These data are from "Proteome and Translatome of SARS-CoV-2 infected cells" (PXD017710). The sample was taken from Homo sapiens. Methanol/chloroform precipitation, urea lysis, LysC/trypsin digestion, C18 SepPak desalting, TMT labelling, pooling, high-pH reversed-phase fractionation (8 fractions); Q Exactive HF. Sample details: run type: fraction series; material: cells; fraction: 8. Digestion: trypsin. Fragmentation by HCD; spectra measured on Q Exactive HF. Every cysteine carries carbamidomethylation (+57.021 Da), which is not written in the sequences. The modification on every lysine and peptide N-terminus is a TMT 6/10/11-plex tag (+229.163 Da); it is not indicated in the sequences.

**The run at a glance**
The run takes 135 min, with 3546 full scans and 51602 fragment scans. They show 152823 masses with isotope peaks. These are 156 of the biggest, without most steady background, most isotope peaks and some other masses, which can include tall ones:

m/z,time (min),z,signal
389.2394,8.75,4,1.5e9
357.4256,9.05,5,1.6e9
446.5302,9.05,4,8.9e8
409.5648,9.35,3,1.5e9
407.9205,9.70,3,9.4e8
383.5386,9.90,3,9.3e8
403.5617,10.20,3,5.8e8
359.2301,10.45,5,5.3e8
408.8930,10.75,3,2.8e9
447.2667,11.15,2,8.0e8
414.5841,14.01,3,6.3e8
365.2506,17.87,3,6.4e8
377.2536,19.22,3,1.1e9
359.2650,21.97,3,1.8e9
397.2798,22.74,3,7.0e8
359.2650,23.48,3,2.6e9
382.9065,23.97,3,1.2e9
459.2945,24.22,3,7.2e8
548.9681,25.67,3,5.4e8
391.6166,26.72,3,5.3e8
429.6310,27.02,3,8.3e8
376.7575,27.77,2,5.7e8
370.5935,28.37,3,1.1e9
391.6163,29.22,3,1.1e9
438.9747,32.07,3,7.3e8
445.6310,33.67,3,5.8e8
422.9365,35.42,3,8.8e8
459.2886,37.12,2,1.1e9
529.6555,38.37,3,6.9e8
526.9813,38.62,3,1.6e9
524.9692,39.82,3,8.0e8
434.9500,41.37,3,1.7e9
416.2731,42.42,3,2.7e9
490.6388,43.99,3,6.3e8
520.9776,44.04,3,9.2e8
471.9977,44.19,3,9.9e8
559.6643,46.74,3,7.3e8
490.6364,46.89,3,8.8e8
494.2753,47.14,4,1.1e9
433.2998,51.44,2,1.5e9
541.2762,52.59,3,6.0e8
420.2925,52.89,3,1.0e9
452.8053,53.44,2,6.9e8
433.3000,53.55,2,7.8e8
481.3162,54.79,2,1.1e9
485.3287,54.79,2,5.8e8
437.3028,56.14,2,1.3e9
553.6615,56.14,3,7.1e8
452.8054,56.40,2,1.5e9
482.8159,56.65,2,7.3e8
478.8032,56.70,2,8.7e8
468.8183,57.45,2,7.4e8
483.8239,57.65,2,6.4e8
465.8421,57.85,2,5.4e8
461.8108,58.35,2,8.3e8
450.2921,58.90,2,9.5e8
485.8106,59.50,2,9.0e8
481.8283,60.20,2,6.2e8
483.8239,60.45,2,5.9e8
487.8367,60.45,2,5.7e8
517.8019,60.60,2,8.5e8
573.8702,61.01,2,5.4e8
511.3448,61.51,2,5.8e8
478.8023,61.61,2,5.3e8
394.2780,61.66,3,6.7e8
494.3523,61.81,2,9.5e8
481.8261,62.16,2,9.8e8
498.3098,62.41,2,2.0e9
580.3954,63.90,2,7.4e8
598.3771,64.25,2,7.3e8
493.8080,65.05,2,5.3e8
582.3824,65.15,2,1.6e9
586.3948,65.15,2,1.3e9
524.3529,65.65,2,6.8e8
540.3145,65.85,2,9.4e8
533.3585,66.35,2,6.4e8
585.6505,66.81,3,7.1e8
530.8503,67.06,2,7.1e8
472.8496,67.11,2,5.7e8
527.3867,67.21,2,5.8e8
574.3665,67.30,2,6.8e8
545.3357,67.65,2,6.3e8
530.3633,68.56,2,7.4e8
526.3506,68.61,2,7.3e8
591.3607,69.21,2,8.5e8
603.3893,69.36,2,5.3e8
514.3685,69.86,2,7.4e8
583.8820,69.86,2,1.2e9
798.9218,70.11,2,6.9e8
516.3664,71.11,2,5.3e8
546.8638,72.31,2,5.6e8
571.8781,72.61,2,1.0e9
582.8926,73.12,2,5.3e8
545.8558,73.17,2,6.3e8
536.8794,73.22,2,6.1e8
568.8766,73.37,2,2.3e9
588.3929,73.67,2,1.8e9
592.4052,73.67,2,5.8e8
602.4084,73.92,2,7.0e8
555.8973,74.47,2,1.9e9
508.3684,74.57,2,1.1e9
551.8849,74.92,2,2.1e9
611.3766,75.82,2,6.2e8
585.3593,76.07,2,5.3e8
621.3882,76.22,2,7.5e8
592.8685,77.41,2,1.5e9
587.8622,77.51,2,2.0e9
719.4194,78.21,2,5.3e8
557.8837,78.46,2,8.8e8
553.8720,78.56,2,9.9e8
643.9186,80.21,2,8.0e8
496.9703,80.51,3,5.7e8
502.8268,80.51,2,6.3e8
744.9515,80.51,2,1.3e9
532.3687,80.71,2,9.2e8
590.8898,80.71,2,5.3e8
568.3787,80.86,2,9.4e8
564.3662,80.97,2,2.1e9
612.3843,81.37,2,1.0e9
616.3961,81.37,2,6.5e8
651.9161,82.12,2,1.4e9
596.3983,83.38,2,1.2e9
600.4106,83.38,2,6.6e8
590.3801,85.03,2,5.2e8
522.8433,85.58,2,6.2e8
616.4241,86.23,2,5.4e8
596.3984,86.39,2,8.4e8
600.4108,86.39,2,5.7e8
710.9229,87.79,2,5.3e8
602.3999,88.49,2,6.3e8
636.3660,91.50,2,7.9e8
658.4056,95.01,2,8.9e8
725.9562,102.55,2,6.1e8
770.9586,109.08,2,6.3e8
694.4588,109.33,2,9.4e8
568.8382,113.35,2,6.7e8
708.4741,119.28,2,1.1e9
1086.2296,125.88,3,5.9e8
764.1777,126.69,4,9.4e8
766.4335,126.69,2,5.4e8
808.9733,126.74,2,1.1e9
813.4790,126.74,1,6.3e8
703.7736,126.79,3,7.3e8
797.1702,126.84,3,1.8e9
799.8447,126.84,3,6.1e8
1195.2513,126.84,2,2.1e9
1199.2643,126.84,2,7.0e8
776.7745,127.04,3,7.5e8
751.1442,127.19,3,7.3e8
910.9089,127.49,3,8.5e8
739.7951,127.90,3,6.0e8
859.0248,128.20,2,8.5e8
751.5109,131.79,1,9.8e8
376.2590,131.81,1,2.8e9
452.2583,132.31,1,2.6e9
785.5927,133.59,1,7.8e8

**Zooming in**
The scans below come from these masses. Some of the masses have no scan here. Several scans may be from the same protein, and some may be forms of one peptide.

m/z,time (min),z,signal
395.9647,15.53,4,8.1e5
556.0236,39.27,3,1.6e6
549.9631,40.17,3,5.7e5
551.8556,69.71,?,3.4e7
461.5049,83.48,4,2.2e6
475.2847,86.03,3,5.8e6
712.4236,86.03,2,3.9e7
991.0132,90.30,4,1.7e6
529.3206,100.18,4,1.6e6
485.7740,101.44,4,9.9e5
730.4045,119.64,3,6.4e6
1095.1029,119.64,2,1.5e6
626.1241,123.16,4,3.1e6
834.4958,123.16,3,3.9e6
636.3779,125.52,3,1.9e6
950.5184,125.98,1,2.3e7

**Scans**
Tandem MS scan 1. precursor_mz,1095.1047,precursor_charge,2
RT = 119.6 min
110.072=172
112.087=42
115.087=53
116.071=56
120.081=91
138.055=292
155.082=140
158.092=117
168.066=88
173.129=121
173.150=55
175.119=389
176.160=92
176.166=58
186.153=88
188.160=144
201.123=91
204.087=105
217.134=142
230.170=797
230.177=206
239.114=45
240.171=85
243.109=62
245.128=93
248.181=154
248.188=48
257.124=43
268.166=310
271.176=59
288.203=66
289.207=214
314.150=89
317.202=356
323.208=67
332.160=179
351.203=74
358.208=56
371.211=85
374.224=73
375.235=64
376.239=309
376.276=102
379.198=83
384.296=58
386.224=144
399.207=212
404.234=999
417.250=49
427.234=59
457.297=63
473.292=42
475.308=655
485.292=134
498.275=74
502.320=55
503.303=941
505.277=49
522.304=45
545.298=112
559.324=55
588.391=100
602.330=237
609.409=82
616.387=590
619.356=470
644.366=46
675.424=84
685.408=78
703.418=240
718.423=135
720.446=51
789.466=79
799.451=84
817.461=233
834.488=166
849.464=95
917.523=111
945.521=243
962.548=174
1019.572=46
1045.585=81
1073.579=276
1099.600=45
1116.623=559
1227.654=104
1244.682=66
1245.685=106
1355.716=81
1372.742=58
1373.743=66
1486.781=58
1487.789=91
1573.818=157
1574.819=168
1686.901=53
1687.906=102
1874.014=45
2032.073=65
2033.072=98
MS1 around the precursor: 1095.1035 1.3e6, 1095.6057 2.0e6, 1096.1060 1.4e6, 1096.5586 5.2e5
Putative peptide: SSVLSNQQPGLMVPFSLR - 99%
From: Protein transport protein Sec24A (SEC24A, O95486)
Peaks accounted for: {"y1": 175.119, "y2": 288.203, "y3": 375.235, "y4": 522.304, "y5": 619.356, "y6": 718.423, "y7": 849.464, "y8": 962.548, "y9": 1019.572, "y10": 1116.623, "y11": 1244.682, "y12": 1372.742, "y13": 1486.781, "y14": 1573.818, "y15": 1686.901, "b1": 317.202, "b2": 404.234, "b3": 503.303, "b4": 616.387, "b5": 703.418, "b6": 817.461, "b7": 945.521, "b8": 1073.579, "b10": 1227.654, "y1-17": 158.092, "y2-17": 271.176, "y3-17": 358.208, "y4-17": 505.277, "y5-17": 602.330, "y10-17": 1099.600, "y12-17": 1355.716, "b2-18": 386.224, "b3-18": 485.292, "b5-18": 685.408, "b6-18": 799.451, "a1": 289.207, "a2": 376.239, "a3": 475.308, "a4": 588.391, "a5": 675.424, "a6": 789.466, "a7": 917.523, "a8": 1045.585, "internal-PG": 155.082, "internal-LS-28": 173.129, "internal-LS": 201.123, "internal-PF-28": 217.134, "internal-NQ": 243.109, "internal-PF": 245.128, "internal-QQ": 257.124, "internal-PGL": 268.166, "internal-PFS-18": 314.150, "internal-PFS": 332.160, "internal-PGLM": 399.207, "internal-PGLMV": 498.275, "imm R-17": 112.087, "imm F": 120.081, "intact tag": 230.170, "y12 iso1": 1373.743, "y13 iso1": 1487.789, "y14 iso1": 1574.819, "y15 iso1": 1687.906}

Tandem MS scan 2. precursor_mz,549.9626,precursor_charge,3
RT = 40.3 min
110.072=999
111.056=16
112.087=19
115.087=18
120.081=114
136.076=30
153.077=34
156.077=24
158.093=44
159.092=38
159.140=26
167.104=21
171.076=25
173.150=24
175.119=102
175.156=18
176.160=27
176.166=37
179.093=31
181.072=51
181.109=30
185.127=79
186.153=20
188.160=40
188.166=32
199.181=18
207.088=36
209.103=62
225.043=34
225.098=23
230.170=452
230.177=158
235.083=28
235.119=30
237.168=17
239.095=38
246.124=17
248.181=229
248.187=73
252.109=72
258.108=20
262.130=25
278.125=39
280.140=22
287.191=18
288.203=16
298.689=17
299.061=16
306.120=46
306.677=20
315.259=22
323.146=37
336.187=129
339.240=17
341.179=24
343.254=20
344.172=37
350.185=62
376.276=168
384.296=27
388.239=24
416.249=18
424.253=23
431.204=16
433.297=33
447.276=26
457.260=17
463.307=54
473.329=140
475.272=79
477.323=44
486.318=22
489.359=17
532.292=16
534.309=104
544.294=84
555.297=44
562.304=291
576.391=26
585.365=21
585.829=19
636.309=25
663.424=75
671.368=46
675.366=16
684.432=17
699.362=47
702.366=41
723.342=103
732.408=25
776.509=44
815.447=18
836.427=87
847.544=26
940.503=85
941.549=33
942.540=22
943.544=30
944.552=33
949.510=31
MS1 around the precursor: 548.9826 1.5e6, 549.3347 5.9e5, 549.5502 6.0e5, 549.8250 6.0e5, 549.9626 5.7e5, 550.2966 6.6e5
Putative peptide: TGSSHLISTSSWR - 99%
From: Centrosome-associated protein 350 (CEP350, Q5VT06)
Peaks accounted for: {"y1": 175.119, "y5": 636.309, "y6": 723.342, "y7": 836.427, "y8": 949.510, "b2": 388.239, "b3": 475.272, "b4": 562.304, "b5": 699.362, "b5^2": 350.185, "y1-17": 158.093, "y2-17": 344.172, "y3-17": 431.204, "b3-18": 457.260, "b5-18^2": 341.179, "a3": 447.276, "a4": 534.309, "a5": 671.368, "imm H": 110.072, "imm R-17": 112.087, "imm W": 159.092, "intact tag": 230.170}

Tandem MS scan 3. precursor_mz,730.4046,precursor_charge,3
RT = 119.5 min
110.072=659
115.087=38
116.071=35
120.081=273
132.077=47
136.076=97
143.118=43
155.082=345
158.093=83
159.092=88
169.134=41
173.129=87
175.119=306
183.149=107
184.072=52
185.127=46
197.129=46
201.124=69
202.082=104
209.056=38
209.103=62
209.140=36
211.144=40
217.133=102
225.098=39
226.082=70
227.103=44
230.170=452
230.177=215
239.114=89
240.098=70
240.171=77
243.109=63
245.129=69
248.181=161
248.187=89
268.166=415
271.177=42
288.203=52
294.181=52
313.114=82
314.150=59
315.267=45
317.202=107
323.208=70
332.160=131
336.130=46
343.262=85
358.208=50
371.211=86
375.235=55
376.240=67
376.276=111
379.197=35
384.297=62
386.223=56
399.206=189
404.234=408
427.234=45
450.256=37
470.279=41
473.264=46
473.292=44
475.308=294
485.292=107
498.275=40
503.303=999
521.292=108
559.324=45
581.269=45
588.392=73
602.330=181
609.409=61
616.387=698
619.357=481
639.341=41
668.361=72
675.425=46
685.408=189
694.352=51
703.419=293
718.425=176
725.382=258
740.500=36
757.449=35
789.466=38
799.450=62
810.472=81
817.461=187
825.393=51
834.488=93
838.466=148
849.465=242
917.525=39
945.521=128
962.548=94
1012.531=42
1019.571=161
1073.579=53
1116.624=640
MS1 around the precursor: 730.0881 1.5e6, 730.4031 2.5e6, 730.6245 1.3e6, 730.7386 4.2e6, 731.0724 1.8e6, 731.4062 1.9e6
The same neutral mass as scan 1, at another charge and at about the same time. Recurring here: that scan's y2, y3, y5, y6, y7, y8, y9 and y10.
Putative peptide: SSVLSNQQPGLMVPFSLR - 99%
From: Protein transport protein Sec24A (SEC24A, O95486)
Peaks accounted for: {"y1": 175.119, "y2": 288.203, "y3": 375.235, "y5": 619.357, "y6": 718.425, "y7": 849.465, "y8": 962.548, "y9": 1019.571, "y10": 1116.624, "b1": 317.202, "b2": 404.234, "b3": 503.303, "b4": 616.387, "b5": 703.419, "b6": 817.461, "b7": 945.521, "b8": 1073.579, "y1-17": 158.093, "y2-17": 271.177, "y3-17": 358.208, "y5-17": 602.330, "y8-17^2": 473.264, "b2-18": 386.223, "b3-18": 485.292, "b5-18": 685.408, "b6-18": 799.450, "a2": 376.240, "a3": 475.308, "a4": 588.392, "a5": 675.425, "a6": 789.466, "a7": 917.525, "internal-PG": 155.082, "internal-VP-28": 169.134, "internal-LS-28": 173.129, "internal-SN-18": 184.072, "internal-VP": 197.129, "internal-LS": 201.124, "internal-SN": 202.082, "internal-PF-28": 217.133, "internal-NQ": 243.109, "internal-PF": 245.129, "internal-PGL": 268.166, "internal-PFS-18": 314.150, "internal-PFS": 332.160, "internal-PGLM": 399.206, "internal-PGLMV": 498.275, "imm F": 120.081, "intact tag": 230.170}

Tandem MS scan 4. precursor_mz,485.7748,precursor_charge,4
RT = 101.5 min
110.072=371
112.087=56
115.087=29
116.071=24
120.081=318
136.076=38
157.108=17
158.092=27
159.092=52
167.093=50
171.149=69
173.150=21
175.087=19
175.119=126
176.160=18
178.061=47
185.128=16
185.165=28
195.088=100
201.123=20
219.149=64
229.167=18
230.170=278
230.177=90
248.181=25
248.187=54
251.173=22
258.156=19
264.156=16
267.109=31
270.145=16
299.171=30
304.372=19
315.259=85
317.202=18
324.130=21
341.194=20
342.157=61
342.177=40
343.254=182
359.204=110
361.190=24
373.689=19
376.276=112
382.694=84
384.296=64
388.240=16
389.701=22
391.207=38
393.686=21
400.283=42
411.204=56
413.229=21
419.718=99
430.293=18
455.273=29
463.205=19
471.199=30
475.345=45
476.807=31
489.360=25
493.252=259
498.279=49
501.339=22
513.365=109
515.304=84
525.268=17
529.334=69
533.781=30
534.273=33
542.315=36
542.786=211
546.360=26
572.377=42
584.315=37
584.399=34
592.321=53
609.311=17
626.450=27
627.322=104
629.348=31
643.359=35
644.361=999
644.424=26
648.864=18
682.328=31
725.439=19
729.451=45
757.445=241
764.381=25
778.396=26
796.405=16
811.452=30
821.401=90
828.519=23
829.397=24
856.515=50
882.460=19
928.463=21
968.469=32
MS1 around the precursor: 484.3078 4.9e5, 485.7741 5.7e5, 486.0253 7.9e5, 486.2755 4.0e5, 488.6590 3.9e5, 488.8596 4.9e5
Putative peptide: LWDLVVFGHERPSR - 99%
From: Chromosome transmission fidelity protein 18 homolog (CHTF18, Q8WVB6)
Peaks accounted for: {"y1": 175.119, "y3": 359.204, "y4": 515.304, "y4^2": 258.156, "y6^2": 391.207, "y7^2": 419.718, "y8^2": 493.252, "y9^2": 542.786, "y10^2": 592.321, "b1": 343.254, "b2": 529.334, "b3": 644.361, "b4": 757.445, "b5": 856.515, "b9^2": 648.864, "y1-18": 157.108, "y1-17": 158.092, "y3-18": 341.194, "y3-17": 342.177, "y4-17": 498.279, "y5-17": 627.322, "y6-17": 764.381, "y6-17^2": 382.694, "y7-17": 821.401, "y7-17^2": 411.204, "y8-17": 968.469, "y9-18^2": 533.781, "y9-17^2": 534.273, "a1": 315.259, "a2": 501.339, "a4": 729.451, "a5": 828.519, "internal-GH-28": 167.093, "internal-GH": 195.088, "internal-HE": 267.109, "internal-GHE": 324.130, "internal-FGH": 342.157, "internal-FGHE": 471.199, "imm H": 110.072, "imm R-17": 112.087, "imm F": 120.081, "imm W": 159.092, "intact tag": 230.170}

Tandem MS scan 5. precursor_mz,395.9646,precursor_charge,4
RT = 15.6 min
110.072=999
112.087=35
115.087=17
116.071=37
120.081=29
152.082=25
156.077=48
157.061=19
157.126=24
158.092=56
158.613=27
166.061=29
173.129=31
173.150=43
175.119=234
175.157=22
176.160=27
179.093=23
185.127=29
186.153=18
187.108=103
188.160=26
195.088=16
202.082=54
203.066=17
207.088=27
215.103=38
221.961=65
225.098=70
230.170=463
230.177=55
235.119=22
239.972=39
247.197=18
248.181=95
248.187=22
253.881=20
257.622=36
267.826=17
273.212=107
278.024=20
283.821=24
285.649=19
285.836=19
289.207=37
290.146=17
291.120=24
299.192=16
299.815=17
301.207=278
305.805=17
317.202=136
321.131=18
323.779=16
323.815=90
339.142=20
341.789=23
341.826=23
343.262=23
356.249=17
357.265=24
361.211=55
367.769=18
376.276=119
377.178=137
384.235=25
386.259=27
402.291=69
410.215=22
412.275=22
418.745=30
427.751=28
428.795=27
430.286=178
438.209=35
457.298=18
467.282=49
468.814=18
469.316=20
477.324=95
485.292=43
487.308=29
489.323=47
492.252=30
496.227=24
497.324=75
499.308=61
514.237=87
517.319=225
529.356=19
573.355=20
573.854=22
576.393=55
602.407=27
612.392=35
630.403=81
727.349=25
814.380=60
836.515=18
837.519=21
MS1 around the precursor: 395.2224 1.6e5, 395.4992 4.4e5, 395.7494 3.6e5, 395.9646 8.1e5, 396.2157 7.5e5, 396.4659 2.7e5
Putative peptide: SLSIHSNVHSDR - 99%
From: Centrosome-associated protein 350 (CEP350, Q5VT06)
Peaks accounted for: {"y1": 175.119, "y2": 290.146, "y3": 377.178, "y4": 514.237, "y4^2": 257.622, "y6": 727.349, "y7": 814.380, "b1": 317.202, "b2": 430.286, "b3": 517.319, "b4": 630.403, "b5^2": 384.235, "b6^2": 427.751, "y1-17": 158.092, "y4-18": 496.227, "b2-18": 412.275, "b3-18": 499.308, "b4-18": 612.392, "b6-18^2": 418.745, "a1": 289.207, "a2": 402.291, "a3": 489.323, "a4": 602.407, "internal-SN": 202.082, "internal-SD": 203.066, "internal-HS-18": 207.088, "internal-HS": 225.098, "internal-HSN-18": 321.131, "internal-HSN": 339.142, "internal-HSNV": 438.209, "imm H": 110.072, "imm R-17": 112.087, "intact tag": 230.170}

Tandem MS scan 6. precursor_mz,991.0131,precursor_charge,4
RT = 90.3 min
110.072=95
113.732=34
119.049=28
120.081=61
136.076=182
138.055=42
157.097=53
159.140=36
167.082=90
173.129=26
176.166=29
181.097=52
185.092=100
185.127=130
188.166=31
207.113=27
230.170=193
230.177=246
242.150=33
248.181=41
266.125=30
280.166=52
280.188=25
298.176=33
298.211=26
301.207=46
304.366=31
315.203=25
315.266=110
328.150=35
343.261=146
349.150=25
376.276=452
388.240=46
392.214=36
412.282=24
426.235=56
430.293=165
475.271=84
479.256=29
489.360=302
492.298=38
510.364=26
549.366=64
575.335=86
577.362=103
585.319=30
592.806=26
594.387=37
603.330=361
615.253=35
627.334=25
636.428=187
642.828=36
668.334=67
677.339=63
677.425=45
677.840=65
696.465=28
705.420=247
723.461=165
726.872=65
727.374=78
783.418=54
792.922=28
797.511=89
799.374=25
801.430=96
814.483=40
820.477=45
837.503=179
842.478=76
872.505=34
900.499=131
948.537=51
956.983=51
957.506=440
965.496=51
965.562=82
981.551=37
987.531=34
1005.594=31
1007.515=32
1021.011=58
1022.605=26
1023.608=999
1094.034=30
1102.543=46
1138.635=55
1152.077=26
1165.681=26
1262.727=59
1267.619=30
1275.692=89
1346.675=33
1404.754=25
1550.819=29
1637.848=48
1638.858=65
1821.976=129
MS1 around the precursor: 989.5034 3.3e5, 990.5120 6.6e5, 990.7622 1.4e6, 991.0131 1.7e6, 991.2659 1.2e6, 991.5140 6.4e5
Putative peptide: ASSQPTVSGNTSLTTNHQYVSSGYPSLQNSFIK with an M+2 precursor - 99%
From: Protein transport protein Sec24A (SEC24A, O95486)
Peaks accounted for: {"y1": 376.276, "y2": 489.360, "y3": 636.428, "y4": 723.461, "y5": 837.503, "y6": 965.562, "y8": 1165.681, "y9": 1262.727, "b1": 301.207, "b2": 388.240, "b3": 475.271, "b4": 603.330, "b6": 801.430, "b7": 900.499, "b8": 987.531, "b12": 1346.675, "b17^2": 956.983, "b18^2": 1021.011, "b19^2": 1102.543, "b20^2": 1152.077, "b23^2": 1267.619, "y5-17": 820.477, "y6-17": 948.537, "y13-18": 1638.858, "b4-18": 585.319, "b6-18": 783.418, "b19-17^2": 1094.034, "a4": 575.335, "a7": 872.505, "internal-PTV-18": 280.166, "internal-PTV": 298.176, "internal-NSF": 349.150, "internal-QPTV": 426.235, "imm H": 110.072, "imm F": 120.081, "imm Y": 136.076, "intact tag": 230.170}

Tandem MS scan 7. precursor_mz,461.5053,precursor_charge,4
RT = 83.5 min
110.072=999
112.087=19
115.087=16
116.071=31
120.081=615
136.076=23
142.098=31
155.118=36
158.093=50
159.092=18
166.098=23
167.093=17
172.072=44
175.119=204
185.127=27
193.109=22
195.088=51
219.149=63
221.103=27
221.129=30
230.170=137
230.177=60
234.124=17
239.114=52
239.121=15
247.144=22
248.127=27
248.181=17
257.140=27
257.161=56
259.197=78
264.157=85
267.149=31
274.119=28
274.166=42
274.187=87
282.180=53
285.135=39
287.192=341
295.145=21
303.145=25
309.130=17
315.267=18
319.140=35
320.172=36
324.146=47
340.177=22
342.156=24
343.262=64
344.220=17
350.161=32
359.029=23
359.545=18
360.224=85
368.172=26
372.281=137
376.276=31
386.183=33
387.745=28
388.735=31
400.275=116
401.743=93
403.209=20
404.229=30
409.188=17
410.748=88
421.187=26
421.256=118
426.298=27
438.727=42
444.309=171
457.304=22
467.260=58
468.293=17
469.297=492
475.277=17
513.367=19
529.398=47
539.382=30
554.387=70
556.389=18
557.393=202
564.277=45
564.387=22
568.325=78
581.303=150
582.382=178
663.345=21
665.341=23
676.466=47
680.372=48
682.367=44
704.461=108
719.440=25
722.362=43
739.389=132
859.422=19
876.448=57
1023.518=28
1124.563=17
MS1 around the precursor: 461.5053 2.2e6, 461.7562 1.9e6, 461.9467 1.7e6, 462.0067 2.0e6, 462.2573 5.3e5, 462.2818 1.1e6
Putative peptide: GLS[Dehydrated]IHTFHGNFFVR - 90%
From: Protein transport protein Sec24A (SEC24A, O95486)
Peaks accounted for: {"y1": 175.119, "y2": 274.187, "y3": 421.256, "y4": 568.325, "y5": 682.367, "y6": 739.389, "y7": 876.448, "y7^2": 438.727, "y8": 1023.518, "y9": 1124.563, "y12^2": 722.362, "b1": 287.192, "b2": 400.275, "b3": 469.297, "b4": 582.382, "b5": 719.440, "b5^2": 360.224, "b6^2": 410.748, "y1-17": 158.093, "y2-17": 257.161, "y3-17": 404.229, "y5-17": 665.341, "y7-17": 859.422, "b6-18^2": 401.743, "b7-18^2": 475.277, "a1": 259.197, "a2": 372.281, "a4": 554.387, "internal-HG-28": 167.093, "internal-GN": 172.072, "internal-HG": 195.088, "internal-FV-28": 219.149, "internal-HT-18": 221.103, "internal-HT": 239.114, "internal-FV": 247.144, "internal-FH-28": 257.140, "internal-FF-28": 267.149, "internal-FH": 285.135, "internal-FF": 295.145, "internal-HGN": 309.130, "internal-GNF": 319.140, "internal-S[Dehydrated]IH": 320.172, "internal-FHG": 342.156, "internal-HTF-18": 368.172, "internal-HTF": 386.183, "internal-NFF": 409.188, "imm H": 110.072, "imm R-17": 112.087, "imm F": 120.081, "intact tag": 230.170}

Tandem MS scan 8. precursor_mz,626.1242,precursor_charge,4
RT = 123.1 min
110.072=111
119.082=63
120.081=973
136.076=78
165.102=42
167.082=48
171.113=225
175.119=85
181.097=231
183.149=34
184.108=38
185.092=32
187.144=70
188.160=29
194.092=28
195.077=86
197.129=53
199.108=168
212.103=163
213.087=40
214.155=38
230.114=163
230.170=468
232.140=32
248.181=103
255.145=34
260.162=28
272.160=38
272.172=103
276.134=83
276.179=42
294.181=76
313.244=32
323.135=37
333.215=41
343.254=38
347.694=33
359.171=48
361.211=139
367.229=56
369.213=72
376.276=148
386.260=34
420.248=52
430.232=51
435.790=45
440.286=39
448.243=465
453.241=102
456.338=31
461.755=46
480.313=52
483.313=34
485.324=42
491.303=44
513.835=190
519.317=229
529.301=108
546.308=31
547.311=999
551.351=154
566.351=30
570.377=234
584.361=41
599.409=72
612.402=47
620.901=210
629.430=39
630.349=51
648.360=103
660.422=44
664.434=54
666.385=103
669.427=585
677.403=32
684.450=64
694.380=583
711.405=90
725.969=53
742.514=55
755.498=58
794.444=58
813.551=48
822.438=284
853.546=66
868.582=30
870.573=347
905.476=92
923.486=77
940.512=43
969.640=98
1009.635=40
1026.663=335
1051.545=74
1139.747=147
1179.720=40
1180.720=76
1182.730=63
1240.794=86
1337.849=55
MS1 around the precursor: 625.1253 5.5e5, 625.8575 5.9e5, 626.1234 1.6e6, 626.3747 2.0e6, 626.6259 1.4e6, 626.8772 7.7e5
Putative peptide: MSVFQTQLPTLGVGALKPR - 99%
From: Protein transport protein Sec24A (SEC24A, O95486)
Peaks accounted for: {"y1": 175.119, "y2": 272.172, "y3": 629.430, "y4": 742.514, "y5": 813.551, "y6": 870.573, "y6^2": 435.790, "y7": 969.640, "y7^2": 485.324, "y8": 1026.663, "y8^2": 513.835, "y9": 1139.747, "y9^2": 570.377, "y10": 1240.794, "y10^2": 620.901, "y11": 1337.849, "y11^2": 669.427, "y12^2": 725.969, "b1": 361.211, "b2": 448.243, "b3": 547.311, "b4": 694.380, "b5": 822.438, "b6": 923.486, "b7": 1051.545, "y2-17": 255.145, "y3-17": 612.402, "y6-17": 853.546, "y8-17": 1009.635, "y11-18^2": 660.422, "b2-18": 430.232, "b3-18": 529.301, "b6-18": 905.476, "a1": 333.215, "a2": 420.248, "a3": 519.317, "a4": 666.385, "a5": 794.444, "internal-LG": 171.113, "internal-PT-18": 181.097, "internal-PT": 199.108, "internal-QT-18": 212.103, "internal-QT": 230.114, "internal-TLG": 272.160, "internal-FQ": 276.134, "internal-PTLG": 369.213, "internal-GALK": 599.409, "imm F": 120.081, "intact tag": 230.170}

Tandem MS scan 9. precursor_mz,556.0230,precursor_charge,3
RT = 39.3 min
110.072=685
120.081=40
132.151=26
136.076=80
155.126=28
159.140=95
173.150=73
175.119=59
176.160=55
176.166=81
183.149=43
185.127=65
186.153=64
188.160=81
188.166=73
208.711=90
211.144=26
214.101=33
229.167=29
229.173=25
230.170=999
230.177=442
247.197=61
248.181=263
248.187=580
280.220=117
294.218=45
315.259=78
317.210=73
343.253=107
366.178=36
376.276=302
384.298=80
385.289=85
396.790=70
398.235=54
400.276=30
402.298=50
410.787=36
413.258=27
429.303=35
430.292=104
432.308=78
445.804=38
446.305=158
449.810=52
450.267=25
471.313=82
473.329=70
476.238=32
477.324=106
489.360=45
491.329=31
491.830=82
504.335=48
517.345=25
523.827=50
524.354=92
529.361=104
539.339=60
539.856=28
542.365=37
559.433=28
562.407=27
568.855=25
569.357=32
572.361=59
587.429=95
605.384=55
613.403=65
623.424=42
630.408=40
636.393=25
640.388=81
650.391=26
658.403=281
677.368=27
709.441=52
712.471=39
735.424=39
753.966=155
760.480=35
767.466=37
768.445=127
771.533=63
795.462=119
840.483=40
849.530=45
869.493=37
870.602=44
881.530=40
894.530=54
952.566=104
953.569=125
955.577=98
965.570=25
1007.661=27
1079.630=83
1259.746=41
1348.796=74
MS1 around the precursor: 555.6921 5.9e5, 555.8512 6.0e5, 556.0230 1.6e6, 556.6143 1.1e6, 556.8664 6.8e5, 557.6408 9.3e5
Putative peptide: KPLTYQTK - 90%
From: Chromosome transmission fidelity protein 18 homolog (CHTF18, Q8WVB6)
Peaks accounted for: {"y1": 376.276, "y2": 477.324, "y3": 605.384, "y4": 768.445, "y5": 869.493, "y7": 1079.630, "b1": 587.429, "b1^2": 294.218, "b4^2": 449.810, "a1": 559.433, "imm Y": 136.076, "intact tag": 230.170}

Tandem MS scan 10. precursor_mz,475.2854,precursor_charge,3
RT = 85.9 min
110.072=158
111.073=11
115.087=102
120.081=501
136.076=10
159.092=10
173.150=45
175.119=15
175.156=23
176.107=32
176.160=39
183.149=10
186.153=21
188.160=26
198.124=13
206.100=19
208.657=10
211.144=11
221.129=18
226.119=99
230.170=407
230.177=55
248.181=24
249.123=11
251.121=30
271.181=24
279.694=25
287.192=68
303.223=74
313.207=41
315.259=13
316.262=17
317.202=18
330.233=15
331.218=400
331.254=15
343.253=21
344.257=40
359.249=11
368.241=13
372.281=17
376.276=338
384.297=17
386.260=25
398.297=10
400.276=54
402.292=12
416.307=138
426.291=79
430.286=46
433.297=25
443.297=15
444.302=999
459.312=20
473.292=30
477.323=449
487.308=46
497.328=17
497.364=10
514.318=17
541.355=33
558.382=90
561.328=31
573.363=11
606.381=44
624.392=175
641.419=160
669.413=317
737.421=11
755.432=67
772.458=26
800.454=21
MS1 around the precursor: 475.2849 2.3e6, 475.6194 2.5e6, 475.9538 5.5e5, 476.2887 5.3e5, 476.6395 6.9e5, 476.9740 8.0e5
Putative peptide: TLPQMFTK - 99%
From: Protein transport protein Sec24A (SEC24A, O95486)
Peaks accounted for: {"y1": 376.276, "y2": 477.323, "y3": 624.392, "y4": 755.432, "b1": 331.218, "b2": 444.302, "b3": 541.355, "b4": 669.413, "b5": 800.454, "y1-17": 359.249, "y2-18": 459.312, "y3-18": 606.381, "y4-18": 737.421, "b2-18": 426.291, "a1": 303.223, "a2": 416.307, "a4": 641.419, "a5": 772.458, "internal-LP-28": 183.149, "internal-PQ-28": 198.124, "internal-LP": 211.144, "internal-FT-28": 221.129, "internal-PQ": 226.119, "internal-FT": 249.123, "imm F": 120.081, "intact tag": 230.170}

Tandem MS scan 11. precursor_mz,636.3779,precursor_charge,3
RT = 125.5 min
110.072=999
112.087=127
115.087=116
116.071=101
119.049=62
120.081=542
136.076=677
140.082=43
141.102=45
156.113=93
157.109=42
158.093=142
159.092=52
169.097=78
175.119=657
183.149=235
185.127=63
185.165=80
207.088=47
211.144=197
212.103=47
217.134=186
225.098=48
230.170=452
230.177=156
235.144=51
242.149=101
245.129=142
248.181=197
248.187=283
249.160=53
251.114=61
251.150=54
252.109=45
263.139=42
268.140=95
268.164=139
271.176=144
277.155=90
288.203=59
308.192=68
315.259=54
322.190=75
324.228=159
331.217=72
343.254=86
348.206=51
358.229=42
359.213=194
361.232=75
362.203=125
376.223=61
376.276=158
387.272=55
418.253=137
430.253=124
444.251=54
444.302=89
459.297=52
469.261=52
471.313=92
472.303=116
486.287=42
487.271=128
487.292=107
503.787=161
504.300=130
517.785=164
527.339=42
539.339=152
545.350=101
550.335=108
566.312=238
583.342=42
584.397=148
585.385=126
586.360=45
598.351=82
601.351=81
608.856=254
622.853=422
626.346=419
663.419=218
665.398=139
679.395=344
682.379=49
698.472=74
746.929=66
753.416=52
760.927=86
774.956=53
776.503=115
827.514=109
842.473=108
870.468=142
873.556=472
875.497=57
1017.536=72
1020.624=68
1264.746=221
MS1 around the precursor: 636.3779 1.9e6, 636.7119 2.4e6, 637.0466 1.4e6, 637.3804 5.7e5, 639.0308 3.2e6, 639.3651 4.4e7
Putative peptide: EQRPFFPILYVIR - 99%
From: Protein transport protein Sec24A (SEC24A, O95486)
Peaks accounted for: {"y1": 175.119, "y2": 288.203, "y3": 387.272, "y4": 550.335, "y5": 663.419, "y6": 776.503, "y7": 873.556, "y8": 1020.624, "y10": 1264.746, "y12^2": 774.956, "b1": 359.213, "b2": 487.271, "b3^2": 322.190, "b5^2": 444.251, "b6^2": 517.785, "b7^2": 566.312, "b8^2": 622.853, "b9^2": 679.395, "b10^2": 760.927, "y1-18": 157.109, "y1-17": 158.093, "y2-17": 271.176, "b2-18": 469.261, "b3-17": 626.346, "b4-17^2": 362.203, "b5-17": 870.468, "b6-17": 1017.536, "a1": 331.217, "internal-PI-28": 183.149, "internal-PI": 211.144, "internal-PF-28": 217.134, "internal-YV-28": 235.144, "internal-PF": 245.129, "internal-LY-28": 249.160, "internal-YV": 263.139, "internal-LY": 277.155, "internal-PIL": 324.228, "internal-LYV": 376.223, "internal-PILY": 487.292, "internal-PILYV": 586.360, "imm R-17": 112.087, "imm F": 120.081, "imm Y": 136.076, "intact tag": 230.170}

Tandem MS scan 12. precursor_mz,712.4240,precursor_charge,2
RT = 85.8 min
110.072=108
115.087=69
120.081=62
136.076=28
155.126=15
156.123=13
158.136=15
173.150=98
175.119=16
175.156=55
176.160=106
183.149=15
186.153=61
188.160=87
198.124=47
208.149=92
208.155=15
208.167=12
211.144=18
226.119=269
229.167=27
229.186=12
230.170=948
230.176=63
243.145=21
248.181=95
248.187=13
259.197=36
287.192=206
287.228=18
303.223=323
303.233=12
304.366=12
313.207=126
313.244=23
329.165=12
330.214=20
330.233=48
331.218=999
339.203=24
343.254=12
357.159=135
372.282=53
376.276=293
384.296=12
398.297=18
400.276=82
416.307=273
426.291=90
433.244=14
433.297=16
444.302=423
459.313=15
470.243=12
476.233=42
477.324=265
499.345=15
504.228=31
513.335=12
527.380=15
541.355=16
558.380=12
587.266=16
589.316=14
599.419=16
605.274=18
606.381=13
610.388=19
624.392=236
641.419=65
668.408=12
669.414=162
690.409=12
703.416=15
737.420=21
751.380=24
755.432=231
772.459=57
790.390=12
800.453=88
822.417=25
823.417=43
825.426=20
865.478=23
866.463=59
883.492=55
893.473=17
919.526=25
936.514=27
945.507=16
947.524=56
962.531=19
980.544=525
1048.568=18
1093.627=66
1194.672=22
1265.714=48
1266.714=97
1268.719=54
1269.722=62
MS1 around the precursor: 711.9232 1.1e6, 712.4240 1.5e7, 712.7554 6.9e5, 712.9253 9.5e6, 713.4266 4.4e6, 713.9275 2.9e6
The same neutral mass as scan 10, in a different charge state and at about the same time. The peaks in common include scan 10's b2, b3, b4, b5, y1, y2, y3 and y4.
Putative peptide: TLPQMFTK - 99%
From: Protein transport protein Sec24A (SEC24A, O95486)
Peaks accounted for: {"y1": 376.276, "y2": 477.324, "y3": 624.392, "y4": 755.432, "y5": 883.492, "y6": 980.544, "y7": 1093.627, "b1": 331.218, "b2": 444.302, "b3": 541.355, "b4": 669.414, "b5": 800.453, "b6": 947.524, "b7": 1048.568, "y2-18": 459.313, "y3-18": 606.381, "y4-18": 737.420, "y5-18": 865.478, "y5-17": 866.463, "y5-18^2": 433.244, "y6-18": 962.531, "b2-18": 426.291, "a1": 303.223, "a2": 416.307, "a4": 641.419, "a5": 772.459, "a6": 919.526, "precursor-18^2": 703.416, "internal-LP-28": 183.149, "internal-PQ-28": 198.124, "internal-LP": 211.144, "internal-PQ": 226.119, "internal-LPQ": 339.203, "internal-PQM": 357.159, "internal-LPQM": 470.243, "internal-PQMF": 504.228, "internal-PQMFT": 605.274, "imm F": 120.081, "intact tag": 230.170}

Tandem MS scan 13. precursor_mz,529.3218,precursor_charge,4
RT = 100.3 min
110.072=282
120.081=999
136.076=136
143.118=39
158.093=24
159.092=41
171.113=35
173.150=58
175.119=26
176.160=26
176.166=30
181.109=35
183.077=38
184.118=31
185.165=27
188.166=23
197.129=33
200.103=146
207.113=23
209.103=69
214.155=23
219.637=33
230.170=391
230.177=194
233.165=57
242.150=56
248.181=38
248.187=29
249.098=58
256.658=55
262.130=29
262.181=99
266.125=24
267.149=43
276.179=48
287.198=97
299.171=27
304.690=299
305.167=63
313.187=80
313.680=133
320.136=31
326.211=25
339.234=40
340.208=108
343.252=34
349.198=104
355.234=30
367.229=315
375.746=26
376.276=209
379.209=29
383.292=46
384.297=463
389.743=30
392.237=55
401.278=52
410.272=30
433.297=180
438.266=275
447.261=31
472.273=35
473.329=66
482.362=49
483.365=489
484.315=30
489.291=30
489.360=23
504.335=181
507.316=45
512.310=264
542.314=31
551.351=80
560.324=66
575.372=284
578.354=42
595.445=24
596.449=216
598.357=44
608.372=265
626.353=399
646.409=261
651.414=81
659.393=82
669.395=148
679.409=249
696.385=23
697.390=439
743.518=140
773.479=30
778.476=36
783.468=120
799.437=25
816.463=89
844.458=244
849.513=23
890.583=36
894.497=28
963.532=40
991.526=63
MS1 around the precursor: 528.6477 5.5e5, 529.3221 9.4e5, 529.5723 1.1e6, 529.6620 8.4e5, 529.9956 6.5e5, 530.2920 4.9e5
Putative peptide: HALGAVAQLLQHAAAGK - 99%
From: Ras GTPase-activating-like protein IQGAP3 (IQGAP3, Q86VI3)
Peaks accounted for: {"y1": 376.276, "y2": 433.297, "y3": 504.335, "y4": 575.372, "y5": 646.409, "y6": 783.468, "y6^2": 392.237, "b1": 367.229, "b1^2": 184.118, "b2": 438.266, "b2^2": 219.637, "b3": 551.351, "b3^2": 276.179, "b4": 608.372, "b4^2": 304.690, "b5": 679.409, "b5^2": 340.208, "b6": 778.476, "b6^2": 389.743, "b7": 849.513, "b8^2": 489.291, "y7-17": 894.497, "a1": 339.234, "a2": 410.272, "a5": 651.414, "internal-AAG": 200.103, "internal-ALG": 242.150, "internal-VAQ": 299.171, "internal-AQL": 313.187, "internal-QLL": 355.234, "internal-LQH": 379.209, "imm H": 110.072, "intact tag": 230.170}

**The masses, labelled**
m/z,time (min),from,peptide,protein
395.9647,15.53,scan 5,SLSIHSNVHSDR,CEP350
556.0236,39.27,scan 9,KPLTYQTK,CHTF18
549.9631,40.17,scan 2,TGSSHLISTSSWR,CEP350
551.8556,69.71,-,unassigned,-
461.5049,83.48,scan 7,GLS[Dehydrated]IHTFHGNFFVR,SEC24A
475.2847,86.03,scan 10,TLPQMFTK,SEC24A
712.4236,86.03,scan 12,TLPQMFTK,SEC24A
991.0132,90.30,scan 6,ASSQPTVSGNTSLTTNHQYVSSGYPSLQNSFIK with an M+2 precursor,SEC24A
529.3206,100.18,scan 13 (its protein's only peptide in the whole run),HALGAVAQLLQHAAAGK,IQGAP3 (rests on one peptide)
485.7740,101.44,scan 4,LWDLVVFGHERPSR,CHTF18
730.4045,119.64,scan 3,SSVLSNQQPGLMVPFSLR,SEC24A
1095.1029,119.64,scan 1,SSVLSNQQPGLMVPFSLR,SEC24A
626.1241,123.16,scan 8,MSVFQTQLPTLGVGALKPR,SEC24A
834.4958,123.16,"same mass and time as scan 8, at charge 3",MSVFQTQLPTLGVGALKPR,SEC24A
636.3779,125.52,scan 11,EQRPFFPILYVIR,SEC24A
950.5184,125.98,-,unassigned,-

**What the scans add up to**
- Scans 1, 3, 6, 7, 8, 10, 11 and 12: 6 peptides of Protein transport protein Sec24A (SEC24A, O95486). These scans cover residues 155-187, 601-608, 634-652, 756-769, 880-897 and 1044-1056 of its 1093 residues.
- Scans 2 and 5: 2 peptides of Centrosome-associated protein 350 (CEP350, Q5VT06). These scans cover residues 415-427 and 2443-2454 of its 3117 residues.
- Scans 4 and 9: 2 peptides of Chromosome transmission fidelity protein 18 homolog (CHTF18, Q8WVB6). These scans cover residues 310-323 and 834-841 of its 975 residues.